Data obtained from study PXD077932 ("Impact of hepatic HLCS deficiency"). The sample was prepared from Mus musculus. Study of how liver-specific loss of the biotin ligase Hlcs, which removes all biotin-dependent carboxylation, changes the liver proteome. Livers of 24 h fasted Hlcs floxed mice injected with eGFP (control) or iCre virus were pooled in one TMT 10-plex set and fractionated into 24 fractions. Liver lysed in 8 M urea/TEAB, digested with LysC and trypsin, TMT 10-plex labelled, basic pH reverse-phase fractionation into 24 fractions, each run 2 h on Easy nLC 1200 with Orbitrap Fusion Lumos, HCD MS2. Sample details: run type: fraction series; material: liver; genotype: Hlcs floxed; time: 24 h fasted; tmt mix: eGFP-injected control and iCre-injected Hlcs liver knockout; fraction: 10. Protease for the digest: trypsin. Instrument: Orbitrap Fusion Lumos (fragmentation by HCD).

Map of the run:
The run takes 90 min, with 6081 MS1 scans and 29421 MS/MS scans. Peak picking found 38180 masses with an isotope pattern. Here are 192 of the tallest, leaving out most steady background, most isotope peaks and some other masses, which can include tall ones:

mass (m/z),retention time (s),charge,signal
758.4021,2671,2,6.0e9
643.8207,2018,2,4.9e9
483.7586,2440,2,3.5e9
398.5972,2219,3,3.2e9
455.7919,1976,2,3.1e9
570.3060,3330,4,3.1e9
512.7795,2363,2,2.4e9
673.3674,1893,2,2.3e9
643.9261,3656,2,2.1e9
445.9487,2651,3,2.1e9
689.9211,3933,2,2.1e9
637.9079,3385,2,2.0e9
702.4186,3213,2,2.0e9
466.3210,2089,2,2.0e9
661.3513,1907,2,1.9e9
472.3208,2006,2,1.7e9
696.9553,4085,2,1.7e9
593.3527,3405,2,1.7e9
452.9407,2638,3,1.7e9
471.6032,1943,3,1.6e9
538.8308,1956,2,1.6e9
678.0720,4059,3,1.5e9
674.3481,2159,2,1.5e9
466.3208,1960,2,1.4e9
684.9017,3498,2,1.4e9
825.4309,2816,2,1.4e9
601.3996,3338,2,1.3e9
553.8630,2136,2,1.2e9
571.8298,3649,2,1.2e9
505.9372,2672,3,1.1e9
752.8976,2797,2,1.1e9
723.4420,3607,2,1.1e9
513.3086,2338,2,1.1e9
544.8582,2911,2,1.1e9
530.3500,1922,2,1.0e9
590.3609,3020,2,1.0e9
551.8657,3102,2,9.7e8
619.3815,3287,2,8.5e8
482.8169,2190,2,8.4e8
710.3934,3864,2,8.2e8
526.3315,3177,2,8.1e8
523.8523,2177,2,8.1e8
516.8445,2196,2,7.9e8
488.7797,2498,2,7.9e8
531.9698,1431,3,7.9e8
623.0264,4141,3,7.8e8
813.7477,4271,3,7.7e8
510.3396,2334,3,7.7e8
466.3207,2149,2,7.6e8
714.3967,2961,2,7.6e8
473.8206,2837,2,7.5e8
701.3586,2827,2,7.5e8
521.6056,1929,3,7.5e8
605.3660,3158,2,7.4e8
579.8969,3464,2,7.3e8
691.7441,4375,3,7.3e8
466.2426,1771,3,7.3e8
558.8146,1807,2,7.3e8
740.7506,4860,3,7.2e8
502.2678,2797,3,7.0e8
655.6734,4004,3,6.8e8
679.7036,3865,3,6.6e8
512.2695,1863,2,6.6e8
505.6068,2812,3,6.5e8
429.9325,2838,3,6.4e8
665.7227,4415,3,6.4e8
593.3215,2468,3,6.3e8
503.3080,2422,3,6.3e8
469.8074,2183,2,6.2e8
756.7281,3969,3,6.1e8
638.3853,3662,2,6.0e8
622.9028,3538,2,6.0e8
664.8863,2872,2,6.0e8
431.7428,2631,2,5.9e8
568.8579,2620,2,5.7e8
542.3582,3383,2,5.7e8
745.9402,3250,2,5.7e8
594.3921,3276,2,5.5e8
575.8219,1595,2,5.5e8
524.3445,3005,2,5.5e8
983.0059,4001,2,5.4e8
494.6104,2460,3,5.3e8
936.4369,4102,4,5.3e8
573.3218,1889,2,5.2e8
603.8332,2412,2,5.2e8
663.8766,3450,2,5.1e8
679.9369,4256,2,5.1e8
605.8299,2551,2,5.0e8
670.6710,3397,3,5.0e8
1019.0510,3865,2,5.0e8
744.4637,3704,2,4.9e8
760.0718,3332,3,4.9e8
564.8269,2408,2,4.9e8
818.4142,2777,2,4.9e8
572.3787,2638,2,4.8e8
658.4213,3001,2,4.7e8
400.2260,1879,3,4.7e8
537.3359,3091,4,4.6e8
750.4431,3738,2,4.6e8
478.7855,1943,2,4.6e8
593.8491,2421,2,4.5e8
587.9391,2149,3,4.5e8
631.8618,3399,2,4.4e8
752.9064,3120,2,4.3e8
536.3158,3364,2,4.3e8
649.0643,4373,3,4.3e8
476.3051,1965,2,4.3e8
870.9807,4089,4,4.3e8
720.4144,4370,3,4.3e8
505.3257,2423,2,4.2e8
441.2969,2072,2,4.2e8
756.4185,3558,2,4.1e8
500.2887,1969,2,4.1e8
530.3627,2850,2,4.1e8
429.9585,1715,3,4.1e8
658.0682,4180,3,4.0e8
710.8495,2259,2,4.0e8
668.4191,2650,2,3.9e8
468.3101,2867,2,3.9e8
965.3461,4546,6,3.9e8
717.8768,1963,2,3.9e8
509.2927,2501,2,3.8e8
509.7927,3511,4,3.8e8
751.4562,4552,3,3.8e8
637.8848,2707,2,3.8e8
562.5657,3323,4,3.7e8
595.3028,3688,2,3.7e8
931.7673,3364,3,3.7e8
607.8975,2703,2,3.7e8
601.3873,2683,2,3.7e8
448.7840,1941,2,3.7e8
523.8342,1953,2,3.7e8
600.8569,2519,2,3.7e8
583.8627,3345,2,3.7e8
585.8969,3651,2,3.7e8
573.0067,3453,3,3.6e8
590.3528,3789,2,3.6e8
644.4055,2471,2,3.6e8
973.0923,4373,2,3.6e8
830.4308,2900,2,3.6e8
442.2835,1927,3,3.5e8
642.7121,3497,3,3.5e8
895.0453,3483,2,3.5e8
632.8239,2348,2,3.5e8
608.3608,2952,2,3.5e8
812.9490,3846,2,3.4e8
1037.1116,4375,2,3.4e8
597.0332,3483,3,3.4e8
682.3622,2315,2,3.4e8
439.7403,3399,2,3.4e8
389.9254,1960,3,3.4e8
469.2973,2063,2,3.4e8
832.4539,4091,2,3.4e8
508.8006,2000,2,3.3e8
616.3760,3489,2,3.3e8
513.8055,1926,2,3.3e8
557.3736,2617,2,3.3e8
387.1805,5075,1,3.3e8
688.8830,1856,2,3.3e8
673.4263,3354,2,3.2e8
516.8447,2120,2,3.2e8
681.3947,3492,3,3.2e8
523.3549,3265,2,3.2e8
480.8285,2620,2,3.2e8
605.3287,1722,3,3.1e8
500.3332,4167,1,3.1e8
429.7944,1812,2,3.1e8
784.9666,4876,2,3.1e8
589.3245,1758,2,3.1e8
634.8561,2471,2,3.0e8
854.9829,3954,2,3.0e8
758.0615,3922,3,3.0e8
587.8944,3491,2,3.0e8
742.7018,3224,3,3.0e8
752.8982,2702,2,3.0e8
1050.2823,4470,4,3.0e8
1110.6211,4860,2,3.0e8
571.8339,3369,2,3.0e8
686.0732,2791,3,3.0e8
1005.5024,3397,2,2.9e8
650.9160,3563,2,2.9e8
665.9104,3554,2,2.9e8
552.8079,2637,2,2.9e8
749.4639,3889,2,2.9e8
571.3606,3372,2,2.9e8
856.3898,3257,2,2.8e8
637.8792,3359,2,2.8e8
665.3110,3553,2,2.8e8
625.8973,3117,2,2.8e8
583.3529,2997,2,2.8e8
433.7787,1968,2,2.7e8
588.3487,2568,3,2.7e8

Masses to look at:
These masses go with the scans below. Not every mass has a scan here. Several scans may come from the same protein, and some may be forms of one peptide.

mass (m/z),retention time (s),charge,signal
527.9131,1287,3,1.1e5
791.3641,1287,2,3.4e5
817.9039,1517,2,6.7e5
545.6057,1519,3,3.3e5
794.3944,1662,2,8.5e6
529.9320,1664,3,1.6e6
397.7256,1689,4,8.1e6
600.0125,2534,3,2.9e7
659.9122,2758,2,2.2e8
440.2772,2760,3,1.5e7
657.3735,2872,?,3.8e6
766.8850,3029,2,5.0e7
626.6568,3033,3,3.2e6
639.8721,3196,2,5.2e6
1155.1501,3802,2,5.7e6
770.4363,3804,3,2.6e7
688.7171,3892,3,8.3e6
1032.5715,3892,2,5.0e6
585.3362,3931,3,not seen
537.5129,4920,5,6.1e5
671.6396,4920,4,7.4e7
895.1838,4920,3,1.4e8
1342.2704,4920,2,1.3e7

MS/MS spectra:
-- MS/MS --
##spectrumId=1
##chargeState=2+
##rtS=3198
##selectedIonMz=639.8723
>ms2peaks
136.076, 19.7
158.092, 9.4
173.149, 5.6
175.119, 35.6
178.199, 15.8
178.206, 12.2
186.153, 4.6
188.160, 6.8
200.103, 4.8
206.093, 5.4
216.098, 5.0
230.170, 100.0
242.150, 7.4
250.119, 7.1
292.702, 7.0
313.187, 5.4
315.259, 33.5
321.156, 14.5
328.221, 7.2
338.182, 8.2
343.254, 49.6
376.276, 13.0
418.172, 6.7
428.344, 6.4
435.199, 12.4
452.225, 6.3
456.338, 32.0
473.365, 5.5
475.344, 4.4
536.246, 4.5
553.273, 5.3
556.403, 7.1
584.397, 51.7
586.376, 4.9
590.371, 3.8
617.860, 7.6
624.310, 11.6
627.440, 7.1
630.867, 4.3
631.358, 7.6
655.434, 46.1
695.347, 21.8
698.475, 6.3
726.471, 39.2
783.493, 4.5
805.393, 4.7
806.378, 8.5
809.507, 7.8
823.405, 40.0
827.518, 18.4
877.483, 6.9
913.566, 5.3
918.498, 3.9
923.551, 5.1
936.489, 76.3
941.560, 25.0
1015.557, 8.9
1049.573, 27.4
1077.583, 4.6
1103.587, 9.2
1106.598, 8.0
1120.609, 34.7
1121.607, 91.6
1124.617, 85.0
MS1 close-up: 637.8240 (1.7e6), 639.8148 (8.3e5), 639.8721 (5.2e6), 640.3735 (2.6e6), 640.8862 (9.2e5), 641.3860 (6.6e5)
Ions assigned: y1 +R at 175.119 | y2 +Y at 338.182 | y3 +N at 452.225 | y4 +T at 553.273 | y5 +A at 624.310 | y6 +A at 695.347 | y7 +Q at 823.405 | y8 +L at 936.489 | b1 +(+229.16)-L at 343.254 | b2 +L at 456.338 | b3 +Q at 584.397 | b4 +A at 655.434 | b5 +A at 726.471 | b6 +T at 827.518 | b7 +N at 941.560 | y1-NH3 at 158.092 | y2-NH3 at 321.156 | y3-NH3 at 435.199 | y4-NH3 at 536.246 | y7-H2O at 805.393 | y7-NH3 at 806.378 | b6-H2O at 809.507 | b7-H2O at 923.551 | a1 at 315.259 | a2 at 428.344 | a3 at 556.403 | a4 at 627.440 | a5 at 698.475 | a7 at 913.566 | precursor-H2O(2+) at 630.867 | precursor-NH3(2+) at 631.358 | int(QA) at 200.103 | int(TN) at 216.098 | int(LQ) at 242.150 | int(LQA) at 313.187 | imm(Y) at 136.076 | cleaved tag at 230.170
Candidates, best first:
1) (+229.16)-LLQAATNYR [99%]
Protein: Mannose-P-dolichol utilization defect 1 protein (Mpdu1, Q9R0Q9)

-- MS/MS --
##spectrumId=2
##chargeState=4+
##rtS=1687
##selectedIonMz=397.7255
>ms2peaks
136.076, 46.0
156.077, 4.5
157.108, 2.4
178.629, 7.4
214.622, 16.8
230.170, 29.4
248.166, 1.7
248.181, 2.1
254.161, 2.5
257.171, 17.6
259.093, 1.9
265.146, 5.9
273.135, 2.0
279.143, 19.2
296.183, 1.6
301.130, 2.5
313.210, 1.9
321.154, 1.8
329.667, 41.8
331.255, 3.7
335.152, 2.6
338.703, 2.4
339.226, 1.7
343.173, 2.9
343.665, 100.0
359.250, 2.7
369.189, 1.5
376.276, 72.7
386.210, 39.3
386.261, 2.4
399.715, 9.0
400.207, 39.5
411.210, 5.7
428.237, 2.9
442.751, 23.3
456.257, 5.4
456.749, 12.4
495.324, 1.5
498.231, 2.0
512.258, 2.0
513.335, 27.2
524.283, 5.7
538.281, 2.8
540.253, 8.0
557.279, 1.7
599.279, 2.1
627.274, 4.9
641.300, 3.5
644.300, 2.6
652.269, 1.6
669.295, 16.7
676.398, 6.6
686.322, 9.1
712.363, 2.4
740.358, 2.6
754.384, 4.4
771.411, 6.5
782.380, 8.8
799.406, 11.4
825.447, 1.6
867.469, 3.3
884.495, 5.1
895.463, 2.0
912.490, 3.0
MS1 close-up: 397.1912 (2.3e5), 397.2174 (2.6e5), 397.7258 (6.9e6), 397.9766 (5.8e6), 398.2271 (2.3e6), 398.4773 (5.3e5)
Ions assigned: y1 +K(+229.16) at 376.276 | y2 +H at 513.335 | y2(2+) at 257.171 | y3 +Y at 676.398 | y3(2+) at 338.703 | b2 +RR at 313.210 | b2(2+) at 157.108 | b3 +D at 428.237 | b3(2+) at 214.622 | b4 +E at 557.279 | b4(2+) at 279.143 | b5 +E at 686.322 | b5(2+) at 343.665 | b6 +L at 799.406 | b6(2+) at 400.207 | b7 +I at 912.490 | b7(2+) at 456.749 | b8(2+) +Y at 538.281 | y1-NH3 at 359.250 | y2-H2O at 495.324 | b2-NH3 at 296.183 | b3-NH3 at 411.210 | b4-NH3 at 540.253 | b5-NH3 at 669.295 | b5-NH3(2+) at 335.152 | b6-NH3 at 782.380 | b7-NH3 at 895.463 | a6 at 771.411 | a7 at 884.495 | int(EE) at 259.093 | int(YH-CO) at 273.135 | int(YH) at 301.130 | imm(Y) at 136.076 | cleaved tag at 230.170
Candidates, best first:
1) RRDEELIYHK(+229.16) [99%]
Protein: Endothelin-converting enzyme 1 (Ece1, Q4PZA2)

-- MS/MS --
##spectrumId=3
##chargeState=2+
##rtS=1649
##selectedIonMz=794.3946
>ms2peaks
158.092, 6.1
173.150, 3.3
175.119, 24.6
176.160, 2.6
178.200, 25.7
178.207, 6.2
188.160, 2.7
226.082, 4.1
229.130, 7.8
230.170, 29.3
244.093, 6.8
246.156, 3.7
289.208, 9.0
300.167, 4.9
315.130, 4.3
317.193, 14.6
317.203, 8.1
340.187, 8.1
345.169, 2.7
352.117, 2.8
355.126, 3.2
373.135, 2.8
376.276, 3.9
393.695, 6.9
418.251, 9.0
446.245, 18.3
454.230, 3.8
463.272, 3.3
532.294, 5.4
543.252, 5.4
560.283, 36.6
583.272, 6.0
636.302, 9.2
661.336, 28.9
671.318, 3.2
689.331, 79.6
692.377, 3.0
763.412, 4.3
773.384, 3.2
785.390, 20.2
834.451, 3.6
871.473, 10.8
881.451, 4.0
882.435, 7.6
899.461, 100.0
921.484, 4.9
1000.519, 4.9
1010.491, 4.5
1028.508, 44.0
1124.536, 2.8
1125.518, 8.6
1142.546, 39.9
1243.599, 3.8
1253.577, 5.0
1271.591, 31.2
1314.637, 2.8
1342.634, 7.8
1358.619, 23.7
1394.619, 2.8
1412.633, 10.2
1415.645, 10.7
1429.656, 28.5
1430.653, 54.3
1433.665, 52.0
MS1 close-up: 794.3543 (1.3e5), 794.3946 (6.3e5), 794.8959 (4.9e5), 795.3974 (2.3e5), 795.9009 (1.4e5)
Ions assigned: y1 +R at 175.119 | y2 +A at 246.156 | y3 +A at 317.193 | y6(2+) +ENE at 345.169 | y11(2+) at 636.302 | b1 +(+229.16)-S at 317.203 | b2 +E at 446.245 | b3 +N at 560.283 | b4 +E at 689.331 | b6 +PI at 899.461 | b7 +E at 1028.508 | b8 +N at 1142.546 | b9 +E at 1271.591 | b10 +A at 1342.634 | y1-NH3 at 158.092 | y2-NH3 at 229.130 | y3-NH3 at 300.167 | b4-H2O at 671.318 | b6-H2O at 881.451 | b6-NH3 at 882.435 | b7-H2O at 1010.491 | b8-H2O at 1124.536 | b8-NH3 at 1125.518 | b9-H2O at 1253.577 | a1 at 289.208 | a2 at 418.251 | a3 at 532.294 | a4 at 661.336 | a6 at 871.473 | a7 at 1000.519 | a9 at 1243.599 | a10 at 1314.637 | precursor-H2O(2+) at 785.390 | int(EN-H2O) at 226.082 | int(EN) at 244.093 | int(NEA) at 315.130 | int(EPI) at 340.187 | int(ENE-H2O) at 355.126 | int(ENE) at 373.135 | int(NEPI) at 454.230 | int(PIENE) at 583.272 | cleaved tag at 230.170
Candidates, best first:
1) (+229.16)-SENEPIENEAAR [99%]
Protein: Succinate--CoA ligase [GDP-forming] subunit beta, mitochondrial (Suclg2, Q9Z2I8)

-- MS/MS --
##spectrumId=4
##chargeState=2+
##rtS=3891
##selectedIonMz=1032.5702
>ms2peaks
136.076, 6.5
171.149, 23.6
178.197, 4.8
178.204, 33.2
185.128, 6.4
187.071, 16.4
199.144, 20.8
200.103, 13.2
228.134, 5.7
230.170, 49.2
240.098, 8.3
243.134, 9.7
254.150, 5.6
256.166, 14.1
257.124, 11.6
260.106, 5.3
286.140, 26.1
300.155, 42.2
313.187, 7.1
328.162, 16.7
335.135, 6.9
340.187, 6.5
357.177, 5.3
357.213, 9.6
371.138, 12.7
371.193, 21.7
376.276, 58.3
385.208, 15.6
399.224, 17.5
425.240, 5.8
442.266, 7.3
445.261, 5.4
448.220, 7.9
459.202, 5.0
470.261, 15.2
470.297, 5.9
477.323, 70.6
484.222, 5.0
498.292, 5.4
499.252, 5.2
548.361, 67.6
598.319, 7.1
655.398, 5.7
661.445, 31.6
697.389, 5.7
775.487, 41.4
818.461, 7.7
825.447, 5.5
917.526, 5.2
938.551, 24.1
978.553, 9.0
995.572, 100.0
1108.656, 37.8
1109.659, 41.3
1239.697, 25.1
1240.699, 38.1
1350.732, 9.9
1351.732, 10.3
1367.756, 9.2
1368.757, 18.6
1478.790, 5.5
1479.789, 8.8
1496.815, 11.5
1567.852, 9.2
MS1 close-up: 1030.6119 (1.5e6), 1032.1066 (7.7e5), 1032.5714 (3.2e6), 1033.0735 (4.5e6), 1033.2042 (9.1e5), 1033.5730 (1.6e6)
Ions assigned: y1 +K(+229.16) at 376.276 | y2 +T at 477.323 | y3 +A at 548.361 | y4 +L at 661.445 | y5 +N at 775.487 | y6 +Y at 938.551 | y7 +G at 995.572 | y8 +I at 1108.656 | y9 +M at 1239.697 | y10 +Q at 1367.756 | b2 +VV at 199.144 | b3 +G at 256.166 | b4 +E at 385.208 | b5 +L at 498.292 | b7 +AQ at 697.389 | b8 +Q at 825.447 | y7-NH3 at 978.553 | y10-NH3 at 1350.732 | y11-NH3 at 1478.790 | a2 at 171.149 | a4 at 357.213 | a5 at 470.297 | int(LA) at 185.128 | int(GE) at 187.071 | int(AQ) at 200.103 | int(NL) at 228.134 | int(EL) at 243.134 | int(QQ) at 257.124 | int(QM) at 260.106 | int(VGE) at 286.140 | int(GEL) at 300.155 | int(LAQ) at 313.187 | int(AQQ) at 328.162 | int(GYN) at 335.135 | int(GELA) at 371.193 | int(VGEL) at 399.224 | int(IGYN) at 448.220 | int(AQQM) at 459.202 | imm(Y) at 136.076 | cleaved tag at 230.170 | y8 iso1 at 1109.659 | y9 iso1 at 1240.699 | y10-NH3 iso1 at 1351.732 | y11-NH3 iso1 at 1479.789
Candidates, best first:
1) VVGELAQQMIGYNLATK(+229.16) [99%]
Protein: Succinate--CoA ligase [GDP-forming] subunit beta, mitochondrial (Suclg2, Q9Z2I8)

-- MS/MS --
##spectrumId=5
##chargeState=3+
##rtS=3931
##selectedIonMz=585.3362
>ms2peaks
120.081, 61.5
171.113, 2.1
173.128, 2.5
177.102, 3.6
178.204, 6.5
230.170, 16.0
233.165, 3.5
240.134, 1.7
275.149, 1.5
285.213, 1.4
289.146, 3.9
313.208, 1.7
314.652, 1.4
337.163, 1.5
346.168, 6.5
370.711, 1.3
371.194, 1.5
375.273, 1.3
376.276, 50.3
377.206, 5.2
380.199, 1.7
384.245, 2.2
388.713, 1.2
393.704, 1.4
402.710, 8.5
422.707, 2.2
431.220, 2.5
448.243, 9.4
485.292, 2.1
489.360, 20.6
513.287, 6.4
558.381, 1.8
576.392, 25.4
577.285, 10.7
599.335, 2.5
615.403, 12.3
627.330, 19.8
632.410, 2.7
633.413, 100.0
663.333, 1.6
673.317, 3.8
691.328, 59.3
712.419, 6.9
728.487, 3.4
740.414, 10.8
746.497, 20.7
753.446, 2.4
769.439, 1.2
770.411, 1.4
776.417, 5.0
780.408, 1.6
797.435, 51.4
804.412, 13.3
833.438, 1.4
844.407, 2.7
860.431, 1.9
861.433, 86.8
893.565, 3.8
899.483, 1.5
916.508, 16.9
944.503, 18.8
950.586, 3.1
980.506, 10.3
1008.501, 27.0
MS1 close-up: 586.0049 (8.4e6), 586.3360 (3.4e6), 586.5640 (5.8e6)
Ions assigned: y1 +K(+229.16) at 376.276 | y2 +L at 489.360 | y3 +S at 576.392 | y4 +G at 633.413 | y5 +L at 746.497 | y6 +F at 893.565 | y7 +G at 950.586 | b1 +(+229.16)-M(+15.99) at 377.206 | b2 +A at 448.243 | b3 +E at 577.285 | b4 +N at 691.328 | b5 +L at 804.412 | b6 +G at 861.433 | b7 +F at 1008.501 | y3-H2O at 558.381 | y4-H2O at 615.403 | y5-H2O at 728.487 | b2-CH4SO at 384.245 | b3-CH4SO at 513.287 | b4-CH4SO at 627.330 | b4-H2O at 673.317 | b5-CH4SO at 740.414 | b6-CH4SO at 797.435 | b6-NH3 at 844.407 | b7-CH4SO at 944.503 | a4 at 663.333 | a5 at 776.417 | a6 at 833.438 | a7 at 980.506 | int(LG) at 171.113 | imm(F) at 120.081 | cleaved tag at 230.170
Candidates, best first:
1) (+229.16)-M(+15.99)AENLGFLGSLK(+229.16) [99%]
Protein: Succinate--CoA ligase [GDP-forming] subunit beta, mitochondrial (Suclg2, Q9Z2I8)

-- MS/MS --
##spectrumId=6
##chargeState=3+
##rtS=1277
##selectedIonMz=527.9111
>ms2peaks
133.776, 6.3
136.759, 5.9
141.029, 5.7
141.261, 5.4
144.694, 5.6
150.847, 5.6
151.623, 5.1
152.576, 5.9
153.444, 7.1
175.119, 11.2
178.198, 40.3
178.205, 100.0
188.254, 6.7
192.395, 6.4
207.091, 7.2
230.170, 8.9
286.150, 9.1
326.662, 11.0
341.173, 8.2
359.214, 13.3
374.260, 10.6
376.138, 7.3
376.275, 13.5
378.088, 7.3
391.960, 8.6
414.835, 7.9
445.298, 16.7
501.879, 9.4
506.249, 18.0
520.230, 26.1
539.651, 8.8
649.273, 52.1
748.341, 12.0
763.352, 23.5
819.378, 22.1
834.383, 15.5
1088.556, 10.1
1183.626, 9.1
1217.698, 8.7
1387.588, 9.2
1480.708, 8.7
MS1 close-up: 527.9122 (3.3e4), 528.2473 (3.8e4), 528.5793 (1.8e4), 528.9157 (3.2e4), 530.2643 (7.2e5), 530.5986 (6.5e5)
Ions assigned: y1 +R at 175.119 | y4 +QC(+57.02)G at 520.230 | y5 +E at 649.273 | y6 +V at 748.341 | y7 +A at 819.378 | b1 +(+229.16)-E at 359.214 | b2 +M(+15.99) at 506.249 | b4 +EQ at 763.352 | b5 +A at 834.383 | cleaved tag at 230.170
Candidates, best first:
1) (+229.16)-EM(+15.99)EQAVEQC(+57.02)GR [99%]
Protein: Inhibitor of nuclear factor kappa-B kinase subunit beta (Ikbkb, O88351)

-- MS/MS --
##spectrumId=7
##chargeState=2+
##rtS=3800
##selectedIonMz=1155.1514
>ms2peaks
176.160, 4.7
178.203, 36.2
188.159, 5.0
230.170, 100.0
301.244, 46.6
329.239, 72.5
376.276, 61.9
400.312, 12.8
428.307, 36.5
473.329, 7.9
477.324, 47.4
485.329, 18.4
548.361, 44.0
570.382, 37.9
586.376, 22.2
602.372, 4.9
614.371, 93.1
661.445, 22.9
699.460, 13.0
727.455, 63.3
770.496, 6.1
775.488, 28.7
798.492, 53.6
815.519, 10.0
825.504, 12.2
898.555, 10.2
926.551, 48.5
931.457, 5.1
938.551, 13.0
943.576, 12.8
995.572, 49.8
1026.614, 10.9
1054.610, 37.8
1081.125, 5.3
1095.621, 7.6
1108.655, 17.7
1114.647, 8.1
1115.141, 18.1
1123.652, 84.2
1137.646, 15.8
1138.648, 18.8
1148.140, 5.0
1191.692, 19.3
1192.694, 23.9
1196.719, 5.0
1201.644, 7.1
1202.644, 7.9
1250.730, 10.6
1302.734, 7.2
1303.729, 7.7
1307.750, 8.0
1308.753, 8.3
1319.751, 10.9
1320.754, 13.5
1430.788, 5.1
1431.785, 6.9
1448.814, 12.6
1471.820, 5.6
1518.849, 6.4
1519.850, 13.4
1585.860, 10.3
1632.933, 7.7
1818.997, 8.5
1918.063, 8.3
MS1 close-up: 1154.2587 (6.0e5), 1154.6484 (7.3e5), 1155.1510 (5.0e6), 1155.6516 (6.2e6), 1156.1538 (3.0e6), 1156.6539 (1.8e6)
Compared with scan 4, the neutral mass is about 245.16 Da heavier. Recurring here: scan 4's y1, y2, y3, y4, y5, y6, y7 and y8.
Ions assigned: y1 +K(+229.16) at 376.276 | y2 +T at 477.324 | y3 +A at 548.361 | y4 +L at 661.445 | y5 +N at 775.488 | y6 +Y at 938.551 | y7 +G at 995.572 | y8 +I at 1108.655 | b1 +(+229.16)-V at 329.239 | b2 +V at 428.307 | b3 +G at 485.329 | b4 +E at 614.371 | b5 +L at 727.455 | b6 +A at 798.492 | b7 +Q at 926.551 | b8 +Q at 1054.610 | b9 +M(+15.99) at 1201.644 | y9-CH4SO at 1191.692 | y10-CH4SO at 1319.751 | y12-CH4SO at 1518.849 | b9-CH4SO at 1137.646 | b10-CH4SO at 1250.730 | b11-CH4SO at 1307.750 | a1 at 301.244 | a2 at 400.312 | a4 at 586.376 | a5 at 699.460 | a6 at 770.496 | a7 at 898.555 | a8 at 1026.614 | cleaved tag at 230.170 | b9-CH4SO iso1 at 1138.648 | y9-CH4SO iso1 at 1192.694 | b9 iso1 at 1202.644 | b11-CH4SO iso1 at 1308.753 | y10-CH4SO iso1 at 1320.754
Candidates, best first:
1) (+229.16)-VVGELAQQM(+15.99)IGYNLATK(+229.16) [99%]
Protein: Succinate--CoA ligase [GDP-forming] subunit beta, mitochondrial (Suclg2, Q9Z2I8)

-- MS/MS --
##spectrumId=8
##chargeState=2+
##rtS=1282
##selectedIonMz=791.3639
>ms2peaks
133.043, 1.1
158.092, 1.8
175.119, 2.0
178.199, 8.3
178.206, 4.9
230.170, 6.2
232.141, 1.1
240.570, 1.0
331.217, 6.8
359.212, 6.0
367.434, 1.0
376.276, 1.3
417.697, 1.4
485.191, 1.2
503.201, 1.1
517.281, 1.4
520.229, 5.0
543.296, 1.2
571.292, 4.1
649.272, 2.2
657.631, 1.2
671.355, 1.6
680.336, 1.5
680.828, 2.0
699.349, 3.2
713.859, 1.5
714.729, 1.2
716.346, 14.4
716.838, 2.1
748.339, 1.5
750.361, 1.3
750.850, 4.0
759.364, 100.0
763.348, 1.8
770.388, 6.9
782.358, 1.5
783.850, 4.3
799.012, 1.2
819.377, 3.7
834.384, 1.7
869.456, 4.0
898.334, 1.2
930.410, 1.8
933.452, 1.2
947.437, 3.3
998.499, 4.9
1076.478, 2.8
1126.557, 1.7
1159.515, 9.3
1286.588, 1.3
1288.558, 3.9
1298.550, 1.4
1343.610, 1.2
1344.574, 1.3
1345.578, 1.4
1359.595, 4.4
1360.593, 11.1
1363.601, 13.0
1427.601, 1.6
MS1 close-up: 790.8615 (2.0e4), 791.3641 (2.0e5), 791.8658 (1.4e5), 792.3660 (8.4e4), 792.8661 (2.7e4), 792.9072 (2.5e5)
Same neutral mass as scan 6, in a different charge state and at about the same time. The peaks in common include scan 6's b1, b4, b5, y1, y4, y5, y6 and y7.
Ions assigned: y1 +R at 175.119 | y2 +G at 232.141 | y4 +QC(+57.02) at 520.229 | y5 +E at 649.272 | y6 +V at 748.339 | y7 +A at 819.377 | y8 +Q at 947.437 | y9 +E at 1076.478 | b1 +(+229.16)-E at 359.212 | b4 +M(+15.99)EQ at 763.348 | b5 +A at 834.384 | b6 +V at 933.452 | y1-NH3 at 158.092 | y4-NH3 at 503.201 | y8-NH3 at 930.410 | y10-CH4SO at 1159.515 | b3-CH4SO at 571.292 | b4-CH4SO at 699.349 | b5-CH4SO at 770.388 | b6-CH4SO at 869.456 | b7-CH4SO at 998.499 | b8-CH4SO at 1126.557 | b9-CH4SO at 1286.588 | b10-CH4SO at 1343.610 | a1 at 331.217 | precursor-CH4SO(2+) at 759.364 | precursor-H2O(2+) at 782.358 | imm(C(cam)) at 133.043 | cleaved tag at 230.170
Candidates, best first:
1) (+229.16)-EM(+15.99)EQAVEQC(+57.02)GR [99%]
Protein: Inhibitor of nuclear factor kappa-B kinase subunit beta (Ikbkb, O88351)

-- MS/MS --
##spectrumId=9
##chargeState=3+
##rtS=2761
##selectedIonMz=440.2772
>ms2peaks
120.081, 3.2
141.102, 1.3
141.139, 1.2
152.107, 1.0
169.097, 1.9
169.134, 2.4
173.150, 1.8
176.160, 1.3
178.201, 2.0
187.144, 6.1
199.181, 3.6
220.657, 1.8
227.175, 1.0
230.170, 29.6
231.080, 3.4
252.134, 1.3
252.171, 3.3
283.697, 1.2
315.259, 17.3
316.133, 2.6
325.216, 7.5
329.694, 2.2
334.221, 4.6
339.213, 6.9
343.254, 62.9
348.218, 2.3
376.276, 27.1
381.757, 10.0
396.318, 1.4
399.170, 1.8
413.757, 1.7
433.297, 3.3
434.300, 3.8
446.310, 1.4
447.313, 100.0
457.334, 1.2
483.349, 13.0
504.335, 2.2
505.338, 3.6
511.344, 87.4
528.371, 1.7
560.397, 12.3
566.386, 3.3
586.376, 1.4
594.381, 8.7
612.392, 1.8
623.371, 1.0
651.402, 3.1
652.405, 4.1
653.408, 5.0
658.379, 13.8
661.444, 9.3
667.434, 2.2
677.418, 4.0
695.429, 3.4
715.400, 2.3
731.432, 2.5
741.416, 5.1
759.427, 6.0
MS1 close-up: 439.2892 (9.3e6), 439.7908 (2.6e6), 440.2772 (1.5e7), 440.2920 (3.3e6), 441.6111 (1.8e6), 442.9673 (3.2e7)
Ions assigned: y1 +K(+229.16) at 376.276 | y2 +A at 447.313 | y3 +I at 560.397 | y4 +T at 661.444 | b1 +(+229.16)-I at 343.254 | b3 +PA at 511.344 | b4 +M(+15.99) at 658.379 | b5 +T at 759.427 | b4-CH4SO at 594.381 | b5-CH4SO at 695.429 | b5-H2O at 741.416 | a1 at 315.259 | a3 at 483.349 | a5 at 731.432 | int(PA-CO) at 141.102 | int(PA) at 169.097 | int(PAM(+15.99)) at 316.133 | cleaved tag at 230.170
Candidates, best first:
1) (+229.16)-IPAM(+15.99)TIAK(+229.16) [99%]
Protein: 60 kDa heat shock protein, mitochondrial (Hspd1, P63038)

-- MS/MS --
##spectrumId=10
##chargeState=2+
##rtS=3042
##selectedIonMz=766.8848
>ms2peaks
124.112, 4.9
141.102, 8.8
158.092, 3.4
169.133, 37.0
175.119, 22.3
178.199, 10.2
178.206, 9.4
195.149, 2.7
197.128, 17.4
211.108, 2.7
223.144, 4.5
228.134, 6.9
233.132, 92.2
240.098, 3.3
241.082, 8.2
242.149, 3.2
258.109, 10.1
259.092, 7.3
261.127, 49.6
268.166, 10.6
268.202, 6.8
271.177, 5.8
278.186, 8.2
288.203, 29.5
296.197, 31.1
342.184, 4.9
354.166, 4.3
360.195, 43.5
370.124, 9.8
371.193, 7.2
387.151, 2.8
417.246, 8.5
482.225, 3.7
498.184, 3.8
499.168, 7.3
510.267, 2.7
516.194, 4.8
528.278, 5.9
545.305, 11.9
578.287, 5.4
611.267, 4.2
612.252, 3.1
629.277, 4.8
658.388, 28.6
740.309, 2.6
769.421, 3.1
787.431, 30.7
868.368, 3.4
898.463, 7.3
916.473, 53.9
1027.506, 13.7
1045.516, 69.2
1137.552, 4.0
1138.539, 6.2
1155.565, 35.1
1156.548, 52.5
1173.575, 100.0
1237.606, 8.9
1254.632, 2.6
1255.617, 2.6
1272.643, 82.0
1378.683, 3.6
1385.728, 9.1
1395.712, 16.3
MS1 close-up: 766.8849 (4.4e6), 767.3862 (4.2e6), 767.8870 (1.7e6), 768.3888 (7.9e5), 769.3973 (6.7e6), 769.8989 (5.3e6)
Ions assigned: -
Candidates, best first: no peptide assigned

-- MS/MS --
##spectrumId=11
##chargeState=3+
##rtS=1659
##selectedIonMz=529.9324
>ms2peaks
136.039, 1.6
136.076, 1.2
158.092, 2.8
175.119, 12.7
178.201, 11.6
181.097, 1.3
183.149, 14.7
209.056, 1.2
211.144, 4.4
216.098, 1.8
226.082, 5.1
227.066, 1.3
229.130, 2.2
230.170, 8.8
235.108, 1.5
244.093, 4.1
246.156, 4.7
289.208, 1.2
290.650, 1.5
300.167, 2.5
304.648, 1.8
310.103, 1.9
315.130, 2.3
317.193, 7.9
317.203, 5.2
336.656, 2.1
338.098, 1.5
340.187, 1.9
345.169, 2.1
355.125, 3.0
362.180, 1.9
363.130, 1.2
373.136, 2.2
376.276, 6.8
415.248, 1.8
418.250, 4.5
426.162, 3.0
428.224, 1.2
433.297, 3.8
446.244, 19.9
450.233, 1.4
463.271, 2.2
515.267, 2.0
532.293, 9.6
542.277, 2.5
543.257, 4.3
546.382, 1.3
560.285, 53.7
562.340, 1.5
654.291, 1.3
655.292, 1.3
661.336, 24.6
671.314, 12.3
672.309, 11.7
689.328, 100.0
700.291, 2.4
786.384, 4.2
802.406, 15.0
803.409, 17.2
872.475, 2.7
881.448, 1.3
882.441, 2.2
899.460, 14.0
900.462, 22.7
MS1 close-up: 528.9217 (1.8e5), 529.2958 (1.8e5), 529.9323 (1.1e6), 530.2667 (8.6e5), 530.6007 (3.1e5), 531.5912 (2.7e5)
The same neutral mass as scan 3, in a different charge state and at about the same time. Recurring here: that scan's b1, b2, b3, b4, b6, y1, y2 and y3.
Ions assigned: y1 +R at 175.119 | y2 +A at 246.156 | y3 +A at 317.193 | y7 at 802.406 | y8(2+) +P at 450.233 | b1 +(+229.16)-S at 317.203 | b2 +E at 446.244 | b3 +N at 560.285 | b4 +E at 689.328 | b5 +P at 786.384 | b6 +I at 899.460 | y1-NH3 at 158.092 | y2-NH3 at 229.130 | y3-NH3 at 300.167 | y4-H2O at 428.224 | b3-H2O at 542.277 | b3-NH3 at 543.257 | b4-H2O at 671.314 | b4-NH3 at 672.309 | b6-NH3 at 882.441 | a1 at 289.208 | a2 at 418.250 | a3 at 532.293 | a4 at 661.336 | int(PI-CO) at 183.149 | int(PI) at 211.144 | int(EN-CO) at 216.098 | int(EN-H2O) at 226.082 | int(EN) at 244.093 | int(NEA) at 315.130 | int(EPI) at 340.187 | int(ENE-H2O) at 355.125 | int(ENE) at 373.136 | cleaved tag at 230.170
Candidates, best first:
1) (+229.16)-SENEPIENEAAR [99%]
Protein: Succinate--CoA ligase [GDP-forming] subunit beta, mitochondrial (Suclg2, Q9Z2I8)

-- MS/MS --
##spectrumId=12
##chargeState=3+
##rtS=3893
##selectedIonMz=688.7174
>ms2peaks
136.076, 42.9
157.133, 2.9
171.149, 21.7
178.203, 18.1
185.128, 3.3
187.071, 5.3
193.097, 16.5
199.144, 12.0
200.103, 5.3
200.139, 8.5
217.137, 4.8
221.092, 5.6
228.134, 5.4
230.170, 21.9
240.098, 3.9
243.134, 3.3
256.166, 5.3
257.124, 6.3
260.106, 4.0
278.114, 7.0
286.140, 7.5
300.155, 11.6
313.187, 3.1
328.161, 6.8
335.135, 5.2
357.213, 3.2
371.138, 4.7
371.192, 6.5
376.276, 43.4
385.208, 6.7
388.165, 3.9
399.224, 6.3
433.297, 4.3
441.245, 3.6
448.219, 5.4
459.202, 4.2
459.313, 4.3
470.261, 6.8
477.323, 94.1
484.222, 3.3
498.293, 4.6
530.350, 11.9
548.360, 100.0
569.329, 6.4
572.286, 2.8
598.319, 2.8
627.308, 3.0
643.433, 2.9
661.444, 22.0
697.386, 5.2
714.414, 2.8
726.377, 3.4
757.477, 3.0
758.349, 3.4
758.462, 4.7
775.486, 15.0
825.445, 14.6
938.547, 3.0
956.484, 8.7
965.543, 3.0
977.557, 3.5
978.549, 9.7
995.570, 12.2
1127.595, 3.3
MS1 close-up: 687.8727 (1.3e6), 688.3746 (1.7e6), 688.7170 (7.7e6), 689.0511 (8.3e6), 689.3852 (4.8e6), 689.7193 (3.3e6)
The same neutral mass as scan 4, in a different charge state and at about the same time. Shared peaks include that scan's b8, y1, y2, y3, y4, y5, y6 and y7.
Ions assigned: y1 +K(+229.16) at 376.276 | y2 +T at 477.323 | y3 +A at 548.360 | y4 +L at 661.444 | y5 +N at 775.486 | y6 +Y at 938.547 | y7 +G at 995.570 | b2 +VV at 199.144 | b3 +G at 256.166 | b4 +E at 385.208 | b5 +L at 498.293 | b6 +A at 569.329 | b7 +Q at 697.386 | b8 +Q at 825.445 | b9 +M at 956.484 | y2-H2O at 459.313 | y3-H2O at 530.350 | y4-H2O at 643.433 | y5-H2O at 757.477 | y5-NH3 at 758.462 | y7-H2O at 977.557 | y7-NH3 at 978.549 | a2 at 171.149 | a4 at 357.213 | int(LA-CO) at 157.133 | int(LA) at 185.128 | int(GE) at 187.071 | int(GY-CO) at 193.097 | int(AQ) at 200.103 | int(NL-CO) at 200.139 | int(GY) at 221.092 | int(NL) at 228.134 | int(EL) at 243.134 | int(QQ) at 257.124 | int(QM) at 260.106 | int(YN) at 278.114 | int(VGE) at 286.140 | int(GEL) at 300.155 | int(LAQ) at 313.187 | int(AQQ) at 328.161 | int(GYN) at 335.135 | int(GELA) at 371.192 | int(QQM) at 388.165 | int(VGEL) at 399.224 | int(LAQQ) at 441.245 | int(IGYN) at 448.219 | int(AQQM) at 459.202 | imm(Y) at 136.076 | cleaved tag at 230.170
Candidates, best first:
1) VVGELAQQMIGYNLATK(+229.16) [99%]
Protein: Succinate--CoA ligase [GDP-forming] subunit beta, mitochondrial (Suclg2, Q9Z2I8)

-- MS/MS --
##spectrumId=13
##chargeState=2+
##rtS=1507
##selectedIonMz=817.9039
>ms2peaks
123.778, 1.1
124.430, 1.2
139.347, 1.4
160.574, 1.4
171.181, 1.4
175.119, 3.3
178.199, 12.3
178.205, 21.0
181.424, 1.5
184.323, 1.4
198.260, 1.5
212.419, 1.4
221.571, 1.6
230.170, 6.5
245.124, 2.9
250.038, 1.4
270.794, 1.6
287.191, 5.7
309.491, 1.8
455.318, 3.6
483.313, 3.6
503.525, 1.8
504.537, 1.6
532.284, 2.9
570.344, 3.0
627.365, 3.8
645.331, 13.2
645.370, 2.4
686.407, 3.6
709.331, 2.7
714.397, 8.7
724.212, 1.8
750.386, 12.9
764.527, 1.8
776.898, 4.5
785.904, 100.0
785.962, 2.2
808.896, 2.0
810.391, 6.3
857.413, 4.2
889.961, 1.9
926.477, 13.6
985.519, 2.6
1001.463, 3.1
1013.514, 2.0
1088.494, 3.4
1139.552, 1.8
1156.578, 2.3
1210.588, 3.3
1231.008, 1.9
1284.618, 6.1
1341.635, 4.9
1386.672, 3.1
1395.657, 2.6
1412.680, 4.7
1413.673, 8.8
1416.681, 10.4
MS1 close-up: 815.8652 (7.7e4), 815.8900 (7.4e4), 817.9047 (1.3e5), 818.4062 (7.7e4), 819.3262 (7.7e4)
Ions assigned: y1 +R at 175.119 | y6 at 709.331 | b1 +(+229.16)-G at 287.191 | b3 +PV at 483.313 | b4 +S at 570.344 | b5 +G at 627.365 | b6 +S at 714.397 | b8 +PD at 926.477 | b9 +S at 1013.514 | y2-NH3 at 245.124 | y6-CH4SO at 645.331 | y8-CH4SO at 857.413 | y10-CH4SO at 1001.463 | y11-CH4SO at 1088.494 | y13-CH4SO at 1284.618 | b11-CH4SO at 1210.588 | a3 at 455.318 | a6 at 686.407 | a9 at 985.519 | precursor-CH4SO(2+) at 785.904 | precursor-H2O(2+) at 808.896 | cleaved tag at 230.170
Candidates, best first:
1) (+229.16)-GPVSGSPDSM(+15.99)NVSR [99%]
Protein: Inhibitor of nuclear factor kappa-B kinase subunit beta (Ikbkb, O88351)

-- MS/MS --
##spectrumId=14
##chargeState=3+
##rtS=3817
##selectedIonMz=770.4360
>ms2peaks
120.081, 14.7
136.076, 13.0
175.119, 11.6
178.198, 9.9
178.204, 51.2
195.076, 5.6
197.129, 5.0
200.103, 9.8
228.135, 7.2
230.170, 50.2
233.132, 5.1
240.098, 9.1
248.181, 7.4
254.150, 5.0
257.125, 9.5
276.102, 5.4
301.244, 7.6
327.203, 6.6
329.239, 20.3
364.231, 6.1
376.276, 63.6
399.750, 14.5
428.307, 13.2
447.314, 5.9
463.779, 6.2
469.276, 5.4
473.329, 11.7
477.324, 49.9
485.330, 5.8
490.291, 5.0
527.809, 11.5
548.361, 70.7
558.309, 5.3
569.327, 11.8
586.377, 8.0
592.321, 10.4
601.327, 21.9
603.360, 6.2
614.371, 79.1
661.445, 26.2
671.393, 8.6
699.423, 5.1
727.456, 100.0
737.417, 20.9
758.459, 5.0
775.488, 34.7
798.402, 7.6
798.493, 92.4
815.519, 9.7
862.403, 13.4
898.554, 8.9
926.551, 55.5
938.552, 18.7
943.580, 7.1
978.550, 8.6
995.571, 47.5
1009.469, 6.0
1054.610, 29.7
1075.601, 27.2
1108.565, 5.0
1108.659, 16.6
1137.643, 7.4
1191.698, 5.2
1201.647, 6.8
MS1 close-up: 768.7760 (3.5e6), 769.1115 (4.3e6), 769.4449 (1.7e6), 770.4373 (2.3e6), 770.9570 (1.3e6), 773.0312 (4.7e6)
Same neutral mass as scan 7, at another charge and at about the same time. Recurring here: scan 7's y1, y2, y3, y4, y5, y6, y7 and y8.
Ions assigned: y1 +K(+229.16) at 376.276 | y2 +T at 477.324 | y3 +A at 548.361 | y4 +L at 661.445 | y5 +N at 775.488 | y6 +Y at 938.552 | y7 +G at 995.571 | y8 +I at 1108.659 | b1 +(+229.16)-V at 329.239 | b2 +V at 428.307 | b3 +G at 485.330 | b4 +E at 614.371 | b5 +L at 727.456 | b6 +A at 798.493 | b7 +Q at 926.551 | b8 +Q at 1054.610 | b9 +M(+15.99) at 1201.647 | y5-NH3 at 758.459 | y7-NH3 at 978.550 | y9-CH4SO at 1191.698 | b9-CH4SO at 1137.643 | a1 at 301.244 | a4 at 586.377 | a7 at 898.554 | int(AQ) at 200.103 | int(NL) at 228.135 | int(QQ) at 257.125 | int(QM(+15.99)) at 276.102 | imm(Y) at 136.076 | cleaved tag at 230.170
Candidates, best first:
1) (+229.16)-VVGELAQQM(+15.99)IGYNLATK(+229.16) [99%]
Protein: Succinate--CoA ligase [GDP-forming] subunit beta, mitochondrial (Suclg2, Q9Z2I8)

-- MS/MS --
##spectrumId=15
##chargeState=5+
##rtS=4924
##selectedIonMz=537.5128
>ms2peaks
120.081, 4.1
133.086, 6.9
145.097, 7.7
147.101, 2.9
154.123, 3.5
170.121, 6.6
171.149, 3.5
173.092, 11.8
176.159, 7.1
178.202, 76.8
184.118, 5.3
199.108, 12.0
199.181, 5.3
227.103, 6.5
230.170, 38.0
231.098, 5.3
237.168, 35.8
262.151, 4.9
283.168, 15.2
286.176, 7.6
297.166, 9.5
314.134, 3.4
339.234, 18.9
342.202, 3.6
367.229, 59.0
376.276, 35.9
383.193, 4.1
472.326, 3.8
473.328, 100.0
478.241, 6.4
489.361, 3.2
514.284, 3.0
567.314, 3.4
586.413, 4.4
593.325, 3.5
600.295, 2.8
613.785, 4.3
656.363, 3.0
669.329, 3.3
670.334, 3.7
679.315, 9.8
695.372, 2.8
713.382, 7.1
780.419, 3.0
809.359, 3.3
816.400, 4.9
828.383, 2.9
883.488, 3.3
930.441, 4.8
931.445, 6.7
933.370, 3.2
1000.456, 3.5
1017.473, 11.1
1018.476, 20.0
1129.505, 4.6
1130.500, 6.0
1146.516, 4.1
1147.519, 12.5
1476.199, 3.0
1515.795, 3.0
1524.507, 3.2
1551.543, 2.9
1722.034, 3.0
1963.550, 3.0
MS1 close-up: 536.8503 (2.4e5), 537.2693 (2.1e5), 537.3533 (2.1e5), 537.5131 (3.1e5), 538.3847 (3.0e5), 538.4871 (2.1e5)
Ions assigned: y1 +K(+229.16) at 376.276 | y2 +P at 473.328 | y2(2+) at 237.168 | y3 +I at 586.413 | b2 +TA at 173.092 | b3 +L at 286.176 | b5 +LD at 514.284 | b7 +AA at 656.363 | b8 +G at 713.382 | b10 +VA at 883.488 | b6-H2O at 567.314 | b8-H2O at 695.372 | a2 at 145.097 | int(LLD) at 342.202 | cleaved tag at 230.170
Candidates, best first:
1) TALLDAAGVASLLTTAEAVVTEIPK(+229.16) [90%]
Protein: 60 kDa heat shock protein, mitochondrial (Hspd1, P63038)

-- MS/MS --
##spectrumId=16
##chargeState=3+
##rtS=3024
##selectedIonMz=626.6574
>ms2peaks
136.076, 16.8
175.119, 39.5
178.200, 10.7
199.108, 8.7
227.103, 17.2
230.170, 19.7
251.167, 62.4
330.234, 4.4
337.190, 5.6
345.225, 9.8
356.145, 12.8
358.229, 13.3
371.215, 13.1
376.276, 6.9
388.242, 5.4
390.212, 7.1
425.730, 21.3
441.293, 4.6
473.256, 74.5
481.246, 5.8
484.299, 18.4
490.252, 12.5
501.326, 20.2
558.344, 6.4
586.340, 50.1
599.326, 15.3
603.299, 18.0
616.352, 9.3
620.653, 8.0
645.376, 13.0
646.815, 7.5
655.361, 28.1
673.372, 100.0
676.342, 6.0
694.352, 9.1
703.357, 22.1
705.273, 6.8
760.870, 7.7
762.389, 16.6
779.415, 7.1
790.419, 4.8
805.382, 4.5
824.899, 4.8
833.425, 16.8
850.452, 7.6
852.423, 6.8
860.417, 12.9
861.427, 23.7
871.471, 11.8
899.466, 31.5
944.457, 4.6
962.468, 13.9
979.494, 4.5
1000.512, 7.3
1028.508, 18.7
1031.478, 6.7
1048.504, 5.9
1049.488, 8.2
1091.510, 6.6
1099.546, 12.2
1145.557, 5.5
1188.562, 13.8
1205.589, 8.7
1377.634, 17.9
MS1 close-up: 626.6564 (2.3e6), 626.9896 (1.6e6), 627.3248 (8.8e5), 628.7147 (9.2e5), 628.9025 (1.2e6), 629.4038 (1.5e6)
Ions assigned: y1 +R at 175.119 | y3 +GR at 388.242 | y4 +L at 501.326 | y4(2+) at 251.167 | y5 +D at 616.352 | y6 +Y at 779.415 | y6(2+) at 390.212 | y7 +A at 850.452 | y7(2+) at 425.730 | y8 +E at 979.494 | y8(2+) at 490.252 | y10 +PE at 1205.589 | y10(2+) at 603.299 | y11(2+) +S at 646.815 | y12(2+) +L at 703.357 | y13(2+) +D at 760.870 | b1 +(+229.16)-Q at 358.229 | b2 +D at 473.256 | b3 +L at 586.340 | b4 +S at 673.372 | b6 +PE at 899.466 | b7 +E at 1028.508 | b8 +A at 1099.546 | b10 +YD at 1377.634 | b13(2+) +LGR at 852.423 | y3-NH3 at 371.215 | y4-NH3 at 484.299 | y5-NH3 at 599.326 | y6-NH3 at 762.389 | y7-NH3 at 833.425 | y8-NH3 at 962.468 | y8-H2O(2+) at 481.246 | y9-NH3 at 1091.510 | y10-NH3 at 1188.562 | y12-H2O(2+) at 694.352 | b4-H2O at 655.361 | a1 at 330.234 | a3 at 558.344 | a4 at 645.376 | a6 at 871.471 | a7 at 1000.512 | precursor-H2O(3+) at 620.653 | int(PE-CO) at 199.108 | int(PE) at 227.103 | int(PEE) at 356.145 | int(PEEAYD) at 705.273 | imm(Y) at 136.076 | cleaved tag at 230.170
Candidates, best first:
1) (+229.16)-QDLSPEEAYDLGRR [99%]
Protein: Proteasome subunit beta type-8 (Psmb8, P28063)

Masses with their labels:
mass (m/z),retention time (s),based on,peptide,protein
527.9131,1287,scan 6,(+229.16)-EM(+15.99)EQAVEQC(+57.02)GR,Ikbkb
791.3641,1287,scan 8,(+229.16)-EM(+15.99)EQAVEQC(+57.02)GR,Ikbkb
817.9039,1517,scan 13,(+229.16)-GPVSGSPDSM(+15.99)NVSR,Ikbkb
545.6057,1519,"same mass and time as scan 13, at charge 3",(+229.16)-GPVSGSPDSM(+15.99)NVSR,Ikbkb
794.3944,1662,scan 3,(+229.16)-SENEPIENEAAR,Suclg2
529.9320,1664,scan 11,(+229.16)-SENEPIENEAAR,Suclg2
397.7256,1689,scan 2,RRDEELIYHK(+229.16),Ece1
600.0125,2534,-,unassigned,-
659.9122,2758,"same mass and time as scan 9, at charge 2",(+229.16)-IPAM(+15.99)TIAK(+229.16),Hspd1
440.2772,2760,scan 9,(+229.16)-IPAM(+15.99)TIAK(+229.16),Hspd1
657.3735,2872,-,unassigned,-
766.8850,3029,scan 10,unassigned,-
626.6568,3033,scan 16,(+229.16)-QDLSPEEAYDLGRR,Psmb8
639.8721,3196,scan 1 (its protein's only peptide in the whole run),(+229.16)-LLQAATNYR,Mpdu1 (rests on one peptide)
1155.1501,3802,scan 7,(+229.16)-VVGELAQQM(+15.99)IGYNLATK(+229.16),Suclg2
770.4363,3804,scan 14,(+229.16)-VVGELAQQM(+15.99)IGYNLATK(+229.16),Suclg2
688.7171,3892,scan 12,VVGELAQQMIGYNLATK(+229.16),Suclg2
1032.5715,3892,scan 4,VVGELAQQMIGYNLATK(+229.16),Suclg2
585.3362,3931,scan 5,(+229.16)-M(+15.99)AENLGFLGSLK(+229.16),Suclg2
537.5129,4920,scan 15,TALLDAAGVASLLTTAEAVVTEIPK(+229.16),Hspd1
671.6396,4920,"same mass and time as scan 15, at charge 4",TALLDAAGVASLLTTAEAVVTEIPK(+229.16),Hspd1
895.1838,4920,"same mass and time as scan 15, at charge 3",TALLDAAGVASLLTTAEAVVTEIPK(+229.16),Hspd1
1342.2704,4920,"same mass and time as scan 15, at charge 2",TALLDAAGVASLLTTAEAVVTEIPK(+229.16),Hspd1

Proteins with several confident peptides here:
- Scans 3, 4, 5, 7, 11, 12 and 14: 3 peptides of Succinate--CoA ligase [GDP-forming] subunit beta, mitochondrial (Suclg2, Q9Z2I8). These scans cover residues 113-129, 208-219 and 281-292 of its 433 residues.
- Scans 6, 8 and 13: 2 peptides of Inhibitor of nuclear factor kappa-B kinase subunit beta (Ikbkb, O88351). These scans cover residues 516-526 and 667-680 of its 757 residues.
- Scans 9 and 15: 2 peptides of 60 kDa heat shock protein, mitochondrial (Hspd1, P63038). These scans cover residues 474-481 and 527-551 of its 573 residues.